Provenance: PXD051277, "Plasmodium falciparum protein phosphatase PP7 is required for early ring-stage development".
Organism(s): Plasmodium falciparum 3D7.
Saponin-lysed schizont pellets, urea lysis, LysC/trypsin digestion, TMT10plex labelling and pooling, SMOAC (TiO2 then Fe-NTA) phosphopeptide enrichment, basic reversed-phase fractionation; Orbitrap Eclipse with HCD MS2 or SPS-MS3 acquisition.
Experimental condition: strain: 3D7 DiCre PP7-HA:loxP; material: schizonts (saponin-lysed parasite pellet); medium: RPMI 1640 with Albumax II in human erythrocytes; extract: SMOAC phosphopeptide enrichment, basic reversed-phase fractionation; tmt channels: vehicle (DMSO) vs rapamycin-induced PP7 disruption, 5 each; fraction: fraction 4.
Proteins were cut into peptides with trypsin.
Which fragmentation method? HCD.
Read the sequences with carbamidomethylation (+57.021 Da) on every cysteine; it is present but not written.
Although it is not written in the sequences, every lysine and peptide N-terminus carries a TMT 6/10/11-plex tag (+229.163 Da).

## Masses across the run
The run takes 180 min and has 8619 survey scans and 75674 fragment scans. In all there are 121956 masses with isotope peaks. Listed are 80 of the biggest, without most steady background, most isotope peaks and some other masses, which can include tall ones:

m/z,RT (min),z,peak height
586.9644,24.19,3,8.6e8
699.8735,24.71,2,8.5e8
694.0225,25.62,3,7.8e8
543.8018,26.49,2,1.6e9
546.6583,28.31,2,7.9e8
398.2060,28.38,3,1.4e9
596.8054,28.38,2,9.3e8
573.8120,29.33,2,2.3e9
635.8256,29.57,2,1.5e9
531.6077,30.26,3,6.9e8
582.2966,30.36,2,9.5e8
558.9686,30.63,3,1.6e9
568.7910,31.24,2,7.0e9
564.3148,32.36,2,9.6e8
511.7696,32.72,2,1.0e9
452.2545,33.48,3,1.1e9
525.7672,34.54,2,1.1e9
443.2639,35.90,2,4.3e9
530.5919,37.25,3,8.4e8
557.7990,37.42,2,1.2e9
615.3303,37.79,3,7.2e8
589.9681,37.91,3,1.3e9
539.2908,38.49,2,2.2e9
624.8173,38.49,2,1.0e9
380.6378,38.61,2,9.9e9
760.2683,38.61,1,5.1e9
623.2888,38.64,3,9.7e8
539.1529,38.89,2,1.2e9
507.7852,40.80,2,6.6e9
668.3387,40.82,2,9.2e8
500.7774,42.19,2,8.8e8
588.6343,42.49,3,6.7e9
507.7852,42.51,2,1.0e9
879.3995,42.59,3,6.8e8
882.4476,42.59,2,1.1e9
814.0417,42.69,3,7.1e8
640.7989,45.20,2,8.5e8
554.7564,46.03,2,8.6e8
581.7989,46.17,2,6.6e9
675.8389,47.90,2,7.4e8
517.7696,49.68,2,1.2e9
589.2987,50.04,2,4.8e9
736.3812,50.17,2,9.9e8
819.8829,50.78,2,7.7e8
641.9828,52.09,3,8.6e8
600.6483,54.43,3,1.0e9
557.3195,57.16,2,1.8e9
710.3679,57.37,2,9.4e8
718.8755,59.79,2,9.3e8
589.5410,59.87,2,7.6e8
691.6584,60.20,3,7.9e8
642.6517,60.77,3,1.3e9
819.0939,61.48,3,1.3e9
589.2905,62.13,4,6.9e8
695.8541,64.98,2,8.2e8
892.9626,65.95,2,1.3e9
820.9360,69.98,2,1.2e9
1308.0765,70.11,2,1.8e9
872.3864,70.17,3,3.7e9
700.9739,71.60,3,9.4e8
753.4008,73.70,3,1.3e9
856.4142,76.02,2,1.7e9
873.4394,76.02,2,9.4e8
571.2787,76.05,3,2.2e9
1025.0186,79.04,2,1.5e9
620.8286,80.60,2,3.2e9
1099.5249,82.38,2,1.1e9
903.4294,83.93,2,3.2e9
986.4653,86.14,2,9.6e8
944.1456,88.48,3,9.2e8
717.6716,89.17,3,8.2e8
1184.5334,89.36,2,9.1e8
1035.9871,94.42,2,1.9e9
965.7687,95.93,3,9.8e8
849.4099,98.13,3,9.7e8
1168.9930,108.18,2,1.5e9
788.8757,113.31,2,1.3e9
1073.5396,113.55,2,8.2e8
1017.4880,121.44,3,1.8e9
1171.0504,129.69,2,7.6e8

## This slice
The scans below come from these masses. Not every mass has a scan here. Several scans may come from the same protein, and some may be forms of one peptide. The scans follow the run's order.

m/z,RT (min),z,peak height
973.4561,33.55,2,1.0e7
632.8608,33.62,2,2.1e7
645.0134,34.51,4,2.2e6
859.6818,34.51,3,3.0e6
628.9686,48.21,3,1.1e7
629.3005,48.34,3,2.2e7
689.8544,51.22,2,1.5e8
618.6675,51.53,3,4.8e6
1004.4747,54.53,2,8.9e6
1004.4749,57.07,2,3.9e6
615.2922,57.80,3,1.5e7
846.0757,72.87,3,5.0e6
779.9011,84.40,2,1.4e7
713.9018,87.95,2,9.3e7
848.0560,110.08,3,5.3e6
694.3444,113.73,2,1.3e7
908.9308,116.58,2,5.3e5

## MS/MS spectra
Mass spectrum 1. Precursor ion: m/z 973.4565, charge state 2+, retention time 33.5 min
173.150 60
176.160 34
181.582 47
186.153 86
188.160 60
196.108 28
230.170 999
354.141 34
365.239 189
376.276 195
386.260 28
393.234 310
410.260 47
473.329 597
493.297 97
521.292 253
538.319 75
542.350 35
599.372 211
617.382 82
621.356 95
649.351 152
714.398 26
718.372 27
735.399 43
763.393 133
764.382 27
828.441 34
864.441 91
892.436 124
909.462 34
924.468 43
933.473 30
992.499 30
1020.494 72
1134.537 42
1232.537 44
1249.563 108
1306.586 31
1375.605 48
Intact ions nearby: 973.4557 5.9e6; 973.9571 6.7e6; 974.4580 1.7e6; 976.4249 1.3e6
Peak labels:
- 376.276: y1
- 473.329: y2
- 393.234: b1
- 521.292: b2
- 649.351: b3
- 763.393: b4
- 892.436: b5
- 1020.494: b6
- 1134.537: b7
- 1249.563: b8
- 1306.586: b9
- 542.350: y3-H3PO4
- 599.372: y4-H3PO4
- 714.398: y5-H3PO4
- 828.441: y6-H3PO4
- 1232.537: b8-NH3
- 1375.605: b10-H3PO4
- 365.239: a1
- 493.297: a2
- 621.356: a3
- 735.399: a4
- 864.441: a5
- 992.499: a6
- 924.468: prec-H3PO4 2+
- 230.170: intact tag
Leading candidate: YQQNEQNDGS(ph)PK
Conf.: 99%
Protein: PUB domain-containing protein, putative (PF3D7_0813500, Q8IAX1)

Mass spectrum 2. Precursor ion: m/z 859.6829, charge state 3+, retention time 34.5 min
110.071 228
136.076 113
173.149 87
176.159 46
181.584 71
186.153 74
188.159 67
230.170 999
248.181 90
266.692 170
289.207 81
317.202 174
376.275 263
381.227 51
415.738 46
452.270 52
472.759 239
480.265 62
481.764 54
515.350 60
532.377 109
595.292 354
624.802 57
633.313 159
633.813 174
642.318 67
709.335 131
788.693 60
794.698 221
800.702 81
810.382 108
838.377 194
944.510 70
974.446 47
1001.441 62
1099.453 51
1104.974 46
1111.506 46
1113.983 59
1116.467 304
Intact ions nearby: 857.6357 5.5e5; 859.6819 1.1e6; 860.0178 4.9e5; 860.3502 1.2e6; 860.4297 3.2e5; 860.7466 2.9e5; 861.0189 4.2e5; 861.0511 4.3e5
Peak labels:
- 376.275: y1
- 532.377: y2
- 266.692: y2 2+
- 381.227: y4 2+
- 317.202: b1
- 480.265: b2
- 595.292: b3
- 709.335: b4
- 838.377: b5
- 1001.441: b6
- 1116.467: b7
- 515.350: y2-NH3
- 415.738: y5-H3PO4 2+
- 944.510: y6-H3PO4
- 472.759: y6-H3PO4 2+
- 289.207: a1
- 452.270: a2
- 810.382: a5
- 110.071: imm H
- 136.076: imm Y
- 230.170: intact tag
Leading candidate: SYDNEYDHS(ph)DNS(ph)NDRK
Conf.: 98%
Protein: PUB domain-containing protein, putative (PF3D7_0813500, Q8IAX1)

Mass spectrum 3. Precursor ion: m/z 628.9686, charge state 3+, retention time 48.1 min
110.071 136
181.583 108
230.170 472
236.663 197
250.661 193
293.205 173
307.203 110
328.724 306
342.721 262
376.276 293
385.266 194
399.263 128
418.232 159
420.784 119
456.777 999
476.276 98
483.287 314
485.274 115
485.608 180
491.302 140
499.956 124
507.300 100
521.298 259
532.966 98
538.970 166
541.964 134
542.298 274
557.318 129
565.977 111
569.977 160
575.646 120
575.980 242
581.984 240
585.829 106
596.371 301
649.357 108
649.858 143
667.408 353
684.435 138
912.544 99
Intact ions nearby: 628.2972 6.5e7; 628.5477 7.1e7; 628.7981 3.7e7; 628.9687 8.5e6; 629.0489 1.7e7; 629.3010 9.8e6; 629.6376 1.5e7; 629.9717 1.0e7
Peak labels:
- 376.276: y1
- 491.302: y2
- 110.071: imm H
- 230.170: intact tag
Leading candidate: T(ph)HGESNTNLMDK
Conf.: 25%
Other contenders: THGES(ph)NTNLMDK [20%]; THGESNT(ph)NLMDK [10%]; none of these [45%]
Protein: PUB domain-containing protein, putative (PF3D7_0813500, Q8IAX1), if the peptide is right

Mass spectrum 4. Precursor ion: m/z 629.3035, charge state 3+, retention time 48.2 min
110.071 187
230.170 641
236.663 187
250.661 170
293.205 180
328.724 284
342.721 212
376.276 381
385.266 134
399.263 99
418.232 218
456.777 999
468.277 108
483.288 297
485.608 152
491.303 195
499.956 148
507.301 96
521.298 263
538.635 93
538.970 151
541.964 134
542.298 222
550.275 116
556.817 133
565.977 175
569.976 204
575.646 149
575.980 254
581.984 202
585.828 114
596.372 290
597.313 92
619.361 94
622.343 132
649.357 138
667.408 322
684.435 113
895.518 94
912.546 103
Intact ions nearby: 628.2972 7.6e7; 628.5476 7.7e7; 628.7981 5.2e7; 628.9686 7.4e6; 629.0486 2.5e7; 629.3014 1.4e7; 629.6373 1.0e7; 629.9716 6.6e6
Peak labels:
- 376.276: y1
- 491.303: y2
- 622.343: y3
- 468.277: b2
- 110.071: imm H
- 230.170: intact tag
Leading candidate: THGES(ph)NTNLMDK via the M+1 peak
Conf.: 35%
Other contenders: THGESNT(ph)NLMDK via the M+1 peak [20%]; none of these [45%]
Protein: PUB domain-containing protein, putative (PF3D7_0813500, Q8IAX1), if the peptide is right

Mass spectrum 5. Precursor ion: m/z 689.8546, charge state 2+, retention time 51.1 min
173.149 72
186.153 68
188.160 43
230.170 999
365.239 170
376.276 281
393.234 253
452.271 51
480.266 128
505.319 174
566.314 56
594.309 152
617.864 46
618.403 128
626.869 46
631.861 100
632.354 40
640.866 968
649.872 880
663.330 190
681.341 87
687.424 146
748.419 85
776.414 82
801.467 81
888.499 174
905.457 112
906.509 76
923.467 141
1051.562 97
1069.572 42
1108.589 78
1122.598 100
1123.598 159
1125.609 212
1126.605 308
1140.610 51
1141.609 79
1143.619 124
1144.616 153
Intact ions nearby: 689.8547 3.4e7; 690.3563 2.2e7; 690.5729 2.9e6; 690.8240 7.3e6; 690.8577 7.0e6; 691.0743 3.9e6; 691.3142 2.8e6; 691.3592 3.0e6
Peak labels:
- 376.276: y1
- 505.319: y2
- 618.403: y3
- 393.234: b1
- 480.266: b2
- 594.309: b3
- 687.424: y4-H3PO4
- 801.467: y5-H3PO4
- 888.499: y6-H3PO4
- 663.330: b4-H3PO4
- 776.414: b5-H3PO4
- 905.457: b6-H3PO4
- 365.239: a1
- 452.271: a2
- 566.314: a3
- 640.866: prec-H3PO4 2+
- 681.341: prec-NH3 2+
- 230.170: intact tag
Leading candidate: YSNS(ph)IEK
Conf.: 99%
Protein: PUB domain-containing protein, putative (PF3D7_0813500, Q8IAX1)

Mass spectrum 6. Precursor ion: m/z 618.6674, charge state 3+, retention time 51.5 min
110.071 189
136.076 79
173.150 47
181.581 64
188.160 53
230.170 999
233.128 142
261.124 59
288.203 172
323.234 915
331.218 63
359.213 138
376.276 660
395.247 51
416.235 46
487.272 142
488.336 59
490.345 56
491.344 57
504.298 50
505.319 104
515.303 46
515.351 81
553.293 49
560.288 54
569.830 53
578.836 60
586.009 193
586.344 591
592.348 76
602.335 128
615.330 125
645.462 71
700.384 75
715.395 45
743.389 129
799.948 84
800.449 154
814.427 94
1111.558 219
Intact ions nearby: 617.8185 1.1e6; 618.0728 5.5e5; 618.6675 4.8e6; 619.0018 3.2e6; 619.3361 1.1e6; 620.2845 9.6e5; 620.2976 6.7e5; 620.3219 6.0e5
Peak labels:
- 376.276: y1
- 645.462: y3
- 323.234: y3 2+
- 359.213: b1
- 487.272: b2
- 615.330: b3
- 743.389: b4
- 814.427: b5
- 515.351: y2-NH3
- 1111.558: b8-H3PO4
- 331.218: a1
- 715.395: a4
- 586.009: prec-H3PO4 3+
- 230.170: intact tag
Leading candidate: EQQQALS(ph)DIRK
Conf.: 99%
Protein: PUB domain-containing protein, putative (PF3D7_0813500, Q8IAX1)

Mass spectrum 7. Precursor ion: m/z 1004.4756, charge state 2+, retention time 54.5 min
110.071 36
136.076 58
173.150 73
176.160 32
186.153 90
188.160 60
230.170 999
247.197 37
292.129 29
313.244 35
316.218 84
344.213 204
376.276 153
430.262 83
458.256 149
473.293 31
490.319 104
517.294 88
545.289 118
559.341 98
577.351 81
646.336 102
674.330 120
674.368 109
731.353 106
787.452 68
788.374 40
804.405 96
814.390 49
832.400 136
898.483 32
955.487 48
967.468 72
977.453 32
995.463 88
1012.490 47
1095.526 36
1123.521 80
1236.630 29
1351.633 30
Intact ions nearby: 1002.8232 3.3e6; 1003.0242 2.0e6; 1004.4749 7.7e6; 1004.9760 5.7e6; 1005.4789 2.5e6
Peak labels:
- 376.276: y1
- 490.319: y2
- 344.213: b1
- 458.256: b2
- 545.289: b3
- 674.330: b4
- 731.353: b5
- 832.400: b6
- 995.463: b7
- 1123.521: b8
- 1351.633: b10
- 473.293: y2-NH3
- 559.341: y3-H3PO4
- 674.368: y4-H3PO4
- 787.452: y5-H3PO4
- 814.390: b6-H2O
- 977.453: b7-H2O
- 316.218: a1
- 430.262: a2
- 517.294: a3
- 646.336: a4
- 804.405: a6
- 967.468: a7
- 1095.526: a8
- 955.487: prec-H3PO4 2+
- 292.129: int YQ
- 136.076: imm Y
- 230.170: intact tag
Leading candidate: NNSEGTYQLDS(ph)NK
Conf.: 99%
Protein: PUB domain-containing protein, putative (PF3D7_0813500, Q8IAX1)

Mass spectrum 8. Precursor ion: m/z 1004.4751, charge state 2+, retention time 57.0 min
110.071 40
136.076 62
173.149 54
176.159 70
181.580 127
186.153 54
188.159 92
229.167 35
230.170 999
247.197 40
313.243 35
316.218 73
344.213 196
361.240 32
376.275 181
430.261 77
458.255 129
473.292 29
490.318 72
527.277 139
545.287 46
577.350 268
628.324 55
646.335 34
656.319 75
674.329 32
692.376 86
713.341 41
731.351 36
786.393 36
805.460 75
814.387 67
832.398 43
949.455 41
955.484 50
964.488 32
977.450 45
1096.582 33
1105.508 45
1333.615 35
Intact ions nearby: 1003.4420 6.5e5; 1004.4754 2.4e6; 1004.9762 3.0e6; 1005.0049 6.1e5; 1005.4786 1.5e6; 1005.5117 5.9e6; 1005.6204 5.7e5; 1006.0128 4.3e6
Same precursor as scan 7, but 3 min later. A modification may sit on another residue here, which would move the fragments between the two sites. Recurring here: that scan's b1, b2, b3, b4, b5, y1 and y2.
Peak labels:
- 376.275: y1
- 490.318: y2
- 577.350: y3
- 692.376: y4
- 805.460: y5
- 1096.582: y7
- 344.213: b1
- 458.255: b2
- 545.287: b3
- 674.329: b4
- 731.351: b5
- 473.292: y2-NH3
- 527.277: b3-H2O
- 656.319: b4-H2O
- 713.341: b5-H2O
- 814.387: b6-H3PO4
- 977.450: b7-H3PO4
- 1105.508: b8-H3PO4
- 1333.615: b10-H3PO4
- 316.218: a1
- 430.261: a2
- 646.335: a4
- 955.484: prec-H3PO4 2+
- 136.076: imm Y
- 230.170: intact tag
Leading candidate: NNSEGT(ph)YQLDSNK
Conf.: 98%
Protein: PUB domain-containing protein, putative (PF3D7_0813500, Q8IAX1)

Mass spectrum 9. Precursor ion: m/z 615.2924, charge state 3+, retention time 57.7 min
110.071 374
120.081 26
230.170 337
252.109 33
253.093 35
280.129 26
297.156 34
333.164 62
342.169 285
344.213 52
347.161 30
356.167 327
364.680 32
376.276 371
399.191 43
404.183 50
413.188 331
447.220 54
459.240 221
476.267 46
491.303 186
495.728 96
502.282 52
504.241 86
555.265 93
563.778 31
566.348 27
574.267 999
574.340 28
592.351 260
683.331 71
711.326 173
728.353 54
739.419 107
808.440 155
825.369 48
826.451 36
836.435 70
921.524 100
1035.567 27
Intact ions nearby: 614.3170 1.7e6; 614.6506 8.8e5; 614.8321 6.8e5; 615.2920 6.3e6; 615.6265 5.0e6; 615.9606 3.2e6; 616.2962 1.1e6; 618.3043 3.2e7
Peak labels:
- 376.276: y1
- 491.303: y2
- 592.351: y3
- 739.419: y4
- 344.213: b1
- 459.240: b2
- 574.267: b3
- 711.326: b4
- 356.167: b4 2+
- 825.369: b5
- 413.188: b5 2+
- 574.340: y3-H2O
- 808.440: y5-H3PO4
- 921.524: y6-H3PO4
- 1035.567: y7-H3PO4
- 347.161: b4-H2O 2+
- 404.183: b5-H2O 2+
- 504.241: b7-H3PO4 2+
- 683.331: a4
- 252.109: int HN
- 253.093: int DH
- 110.071: imm H
- 120.081: imm F
- 230.170: intact tag
Leading candidate: NDDHNLS(ph)FTDK
Conf.: 99%
Protein: PUB domain-containing protein, putative (PF3D7_0813500, Q8IAX1)

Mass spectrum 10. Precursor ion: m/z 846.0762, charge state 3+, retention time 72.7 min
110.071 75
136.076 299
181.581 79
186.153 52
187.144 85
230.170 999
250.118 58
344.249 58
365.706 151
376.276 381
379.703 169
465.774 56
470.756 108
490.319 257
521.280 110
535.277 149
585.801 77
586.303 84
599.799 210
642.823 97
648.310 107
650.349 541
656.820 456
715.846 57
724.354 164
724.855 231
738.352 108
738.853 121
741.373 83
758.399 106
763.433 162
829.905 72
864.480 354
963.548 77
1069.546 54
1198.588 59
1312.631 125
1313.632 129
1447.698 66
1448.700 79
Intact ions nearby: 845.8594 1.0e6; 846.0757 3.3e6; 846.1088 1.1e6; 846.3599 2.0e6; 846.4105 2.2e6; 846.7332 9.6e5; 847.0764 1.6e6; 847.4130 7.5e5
Peak labels:
- 376.276: y1
- 490.319: y2
- 650.349: y3
- 763.433: y4
- 864.480: y5
- 963.548: y6
- 758.399: b4
- 379.703: b4 2+
- 741.373: b4-NH3
- 470.756: b6-H3PO4 2+
- 1069.546: b7-H3PO4
- 535.277: b7-H3PO4 2+
- 1198.588: b8-H3PO4
- 599.799: b8-H3PO4 2+
- 1312.631: b9-H3PO4
- 656.820: b9-H3PO4 2+
- 738.352: b10-H3PO4 2+
- 136.076: imm Y
- 230.170: intact tag
- 738.853: b10-H3PO4 2+ isotope
- 1313.632: b9-H3PO4 isotope
Leading candidate: RENEIS(ph)EENYVTICNK
Conf.: 99%
Protein: PUB domain-containing protein, putative (PF3D7_0813500, Q8IAX1)

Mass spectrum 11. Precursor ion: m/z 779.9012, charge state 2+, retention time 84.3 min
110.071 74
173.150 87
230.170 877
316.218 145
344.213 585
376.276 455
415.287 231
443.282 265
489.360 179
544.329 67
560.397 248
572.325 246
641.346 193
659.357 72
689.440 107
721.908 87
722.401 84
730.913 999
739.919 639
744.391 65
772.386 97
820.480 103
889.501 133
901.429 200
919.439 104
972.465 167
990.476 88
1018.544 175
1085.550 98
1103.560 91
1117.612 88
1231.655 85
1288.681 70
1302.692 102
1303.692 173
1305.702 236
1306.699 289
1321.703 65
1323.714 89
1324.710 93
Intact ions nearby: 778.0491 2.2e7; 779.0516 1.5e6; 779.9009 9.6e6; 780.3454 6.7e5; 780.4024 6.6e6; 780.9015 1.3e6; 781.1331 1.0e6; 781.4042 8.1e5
Peak labels:
- 376.276: y1
- 489.360: y2
- 560.397: y3
- 689.440: y4
- 820.480: y5
- 344.213: b1
- 443.282: b2
- 572.325: b3
- 889.501: y6-H3PO4
- 1018.544: y7-H3PO4
- 1117.612: y8-H3PO4
- 641.346: b4-H3PO4
- 772.386: b5-H3PO4
- 901.429: b6-H3PO4
- 972.465: b7-H3PO4
- 1085.550: b8-H3PO4
- 316.218: a1
- 415.287: a2
- 544.329: a3
- 730.913: prec-H3PO4 2+
- 230.170: intact tag
Leading candidate: NVES(ph)MEALK
Conf.: 99%
Protein: PUB domain-containing protein, putative (PF3D7_0813500, Q8IAX1)

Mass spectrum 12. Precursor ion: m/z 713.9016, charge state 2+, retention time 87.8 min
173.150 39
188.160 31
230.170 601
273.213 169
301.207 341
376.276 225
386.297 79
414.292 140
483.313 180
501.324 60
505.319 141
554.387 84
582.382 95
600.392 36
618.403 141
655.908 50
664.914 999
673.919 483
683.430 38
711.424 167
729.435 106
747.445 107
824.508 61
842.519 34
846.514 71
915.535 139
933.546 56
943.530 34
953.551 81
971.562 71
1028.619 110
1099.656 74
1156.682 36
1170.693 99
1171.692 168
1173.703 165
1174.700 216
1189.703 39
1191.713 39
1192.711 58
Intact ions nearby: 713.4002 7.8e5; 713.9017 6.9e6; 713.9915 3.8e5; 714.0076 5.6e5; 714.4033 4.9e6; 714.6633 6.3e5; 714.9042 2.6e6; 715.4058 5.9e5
Peak labels:
- 376.276: y1
- 505.319: y2
- 618.403: y3
- 747.445: y4
- 846.514: y5
- 301.207: b1
- 414.292: b2
- 600.392: y3-H2O
- 729.435: y4-H2O
- 915.535: y6-H3PO4
- 1028.619: y7-H3PO4
- 483.313: b3-H3PO4
- 582.382: b4-H3PO4
- 711.424: b5-H3PO4
- 824.508: b6-H3PO4
- 953.551: b7-H3PO4
- 273.213: a1
- 386.297: a2
- 664.914: prec-H3PO4 2+
- 230.170: intact tag
Leading candidate: AIS(ph)VEIEK
Conf.: 99%
Protein: PUB domain-containing protein, putative (PF3D7_0813500, Q8IAX1)

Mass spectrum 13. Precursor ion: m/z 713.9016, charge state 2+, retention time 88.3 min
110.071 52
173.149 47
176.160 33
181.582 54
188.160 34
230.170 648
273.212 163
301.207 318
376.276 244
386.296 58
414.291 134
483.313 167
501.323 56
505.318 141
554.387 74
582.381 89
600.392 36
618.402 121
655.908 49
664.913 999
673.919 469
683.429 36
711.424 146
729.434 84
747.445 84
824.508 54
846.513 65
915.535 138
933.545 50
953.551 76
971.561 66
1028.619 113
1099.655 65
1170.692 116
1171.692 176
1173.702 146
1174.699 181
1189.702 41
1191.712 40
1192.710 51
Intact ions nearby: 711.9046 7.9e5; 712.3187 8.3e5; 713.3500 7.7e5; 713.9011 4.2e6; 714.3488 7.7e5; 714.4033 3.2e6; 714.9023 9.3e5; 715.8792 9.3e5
Same precursor as scan 12. Shared peaks include scan 12's b1, b2, y1, y2, y3, y4 and y5.
Peak labels:
- 376.276: y1
- 505.318: y2
- 618.402: y3
- 747.445: y4
- 846.513: y5
- 301.207: b1
- 414.291: b2
- 600.392: y3-H2O
- 729.434: y4-H2O
- 915.535: y6-H3PO4
- 1028.619: y7-H3PO4
- 483.313: b3-H3PO4
- 582.381: b4-H3PO4
- 711.424: b5-H3PO4
- 824.508: b6-H3PO4
- 953.551: b7-H3PO4
- 273.212: a1
- 386.296: a2
- 664.913: prec-H3PO4 2+
- 230.170: intact tag
Leading candidate: AIS(ph)VEIEK
Conf.: 99%
Protein: PUB domain-containing protein, putative (PF3D7_0813500, Q8IAX1)

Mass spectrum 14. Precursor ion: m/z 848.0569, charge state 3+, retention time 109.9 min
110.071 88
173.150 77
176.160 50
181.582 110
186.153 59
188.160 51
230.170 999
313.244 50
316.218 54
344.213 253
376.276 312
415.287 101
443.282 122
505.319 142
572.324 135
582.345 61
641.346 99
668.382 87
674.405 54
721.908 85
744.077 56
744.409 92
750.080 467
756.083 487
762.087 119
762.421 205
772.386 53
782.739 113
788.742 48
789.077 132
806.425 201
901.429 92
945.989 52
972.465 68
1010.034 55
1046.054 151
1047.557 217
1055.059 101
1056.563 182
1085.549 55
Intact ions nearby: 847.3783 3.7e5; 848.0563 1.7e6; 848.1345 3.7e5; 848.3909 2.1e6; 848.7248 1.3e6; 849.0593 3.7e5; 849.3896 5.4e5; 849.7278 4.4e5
Compared with scan 11, the neutral mass is about 983.36 Da heavier. Recurring here: scan 11's b1, b2, b3 and y1.
Peak labels:
- 376.276: y1
- 505.319: y2
- 668.382: y3
- 772.386: y8 2+
- 344.213: b1
- 443.282: b2
- 572.324: b3
- 641.346: b4-H3PO4
- 901.429: b6-H3PO4
- 972.465: b7-H3PO4
- 1085.549: b8-H3PO4
- 721.908: b9-H3PO4 2+
- 316.218: a1
- 415.287: a2
- 230.170: intact tag
Leading candidate: NVES(ph)MEALKS(ph)S(ph)YEK
Conf.: 70%
Other contenders: none of these [30%]
Protein: PUB domain-containing protein, putative (PF3D7_0813500, Q8IAX1), if the peptide is right

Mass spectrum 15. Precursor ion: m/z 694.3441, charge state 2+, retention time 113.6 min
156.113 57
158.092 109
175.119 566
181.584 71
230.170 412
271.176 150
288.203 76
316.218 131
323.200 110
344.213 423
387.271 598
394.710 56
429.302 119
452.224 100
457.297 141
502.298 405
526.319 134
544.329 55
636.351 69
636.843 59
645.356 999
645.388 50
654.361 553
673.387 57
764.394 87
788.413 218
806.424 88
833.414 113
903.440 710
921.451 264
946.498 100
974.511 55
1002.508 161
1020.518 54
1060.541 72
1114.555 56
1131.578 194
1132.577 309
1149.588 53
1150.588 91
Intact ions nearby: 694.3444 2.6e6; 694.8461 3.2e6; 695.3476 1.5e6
Peak labels:
- 175.119: y1
- 288.203: y2
- 387.271: y3
- 502.298: y4
- 764.394: y6
- 344.213: b1
- 457.297: b2
- 158.092: y1-NH3
- 271.176: y2-NH3
- 833.414: y7-H3PO4
- 946.498: y8-H3PO4
- 526.319: b3-H3PO4
- 673.387: b4-H3PO4
- 788.413: b5-H3PO4
- 903.440: b6-H3PO4
- 1002.508: b7-H3PO4
- 316.218: a1
- 429.302: a2
- 645.356: prec-H3PO4 2+
- 230.170: intact tag
Leading candidate: NIS(ph)FDDVLR
Conf.: 99%
Protein: ATP-dependent RNA helicase DBP10, putative (PF3D7_0827000, Q8IBA2)

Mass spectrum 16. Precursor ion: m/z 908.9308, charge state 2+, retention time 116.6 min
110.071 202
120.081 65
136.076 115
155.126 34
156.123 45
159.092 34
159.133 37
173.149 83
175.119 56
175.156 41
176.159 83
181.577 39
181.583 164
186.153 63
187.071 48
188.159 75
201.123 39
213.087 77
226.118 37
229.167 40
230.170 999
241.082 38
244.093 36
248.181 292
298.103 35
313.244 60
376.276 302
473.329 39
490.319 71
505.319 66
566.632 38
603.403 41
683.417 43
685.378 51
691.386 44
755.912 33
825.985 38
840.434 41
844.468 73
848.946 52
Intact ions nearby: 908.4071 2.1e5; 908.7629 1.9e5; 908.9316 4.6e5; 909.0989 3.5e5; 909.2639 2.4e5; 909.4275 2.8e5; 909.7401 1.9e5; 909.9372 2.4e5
Peak labels: nothing assigned
Leading candidate: none found

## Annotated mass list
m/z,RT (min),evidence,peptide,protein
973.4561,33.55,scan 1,YQQNEQNDGS(ph)PK,"PUB domain-containing protein, putative (Q8IAX1)"
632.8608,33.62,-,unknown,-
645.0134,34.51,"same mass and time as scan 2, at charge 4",SYDNEYDHS(ph)DNS(ph)NDRK,"PUB domain-containing protein, putative (Q8IAX1)"
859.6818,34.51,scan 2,SYDNEYDHS(ph)DNS(ph)NDRK,"PUB domain-containing protein, putative (Q8IAX1)"
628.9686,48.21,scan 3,T(ph)HGESNTNLMDK (only a guess),"PUB domain-containing protein, putative (Q8IAX1), if the peptide is right"
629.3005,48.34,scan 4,THGES(ph)NTNLMDK via the M+1 peak (only a guess),"PUB domain-containing protein, putative (Q8IAX1), if the peptide is right"
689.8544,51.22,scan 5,YSNS(ph)IEK,"PUB domain-containing protein, putative (Q8IAX1)"
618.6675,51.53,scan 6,EQQQALS(ph)DIRK,"PUB domain-containing protein, putative (Q8IAX1)"
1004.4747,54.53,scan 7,NNSEGTYQLDS(ph)NK,"PUB domain-containing protein, putative (Q8IAX1)"
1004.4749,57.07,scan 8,NNSEGT(ph)YQLDSNK,"PUB domain-containing protein, putative (Q8IAX1)"
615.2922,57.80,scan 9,NDDHNLS(ph)FTDK,"PUB domain-containing protein, putative (Q8IAX1)"
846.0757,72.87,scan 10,RENEIS(ph)EENYVTICNK,"PUB domain-containing protein, putative (Q8IAX1)"
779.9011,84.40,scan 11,NVES(ph)MEALK,"PUB domain-containing protein, putative (Q8IAX1)"
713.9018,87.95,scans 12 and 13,AIS(ph)VEIEK,"PUB domain-containing protein, putative (Q8IAX1)"
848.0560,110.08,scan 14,NVES(ph)MEALKS(ph)S(ph)YEK (uncertain),"PUB domain-containing protein, putative (Q8IAX1), if the peptide is right"
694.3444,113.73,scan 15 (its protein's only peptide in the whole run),NIS(ph)FDDVLR,"ATP-dependent RNA helicase DBP10, putative (Q8IBA2) (rests on one peptide)"
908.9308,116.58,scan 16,unknown,-

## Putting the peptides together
- Scans 1, 2, 5, 6, 7, 8, 9, 10, 11, 12 and 13: 9 peptides of PUB domain-containing protein, putative (PF3D7_0813500, Q8IAX1). These scans cover residues 10-20, 26-33, 53-73, 85-100, 137-149, 362-368, 420-430 and 480-495 of its 515 residues. Scans 3, 4 and 14 may belong here too.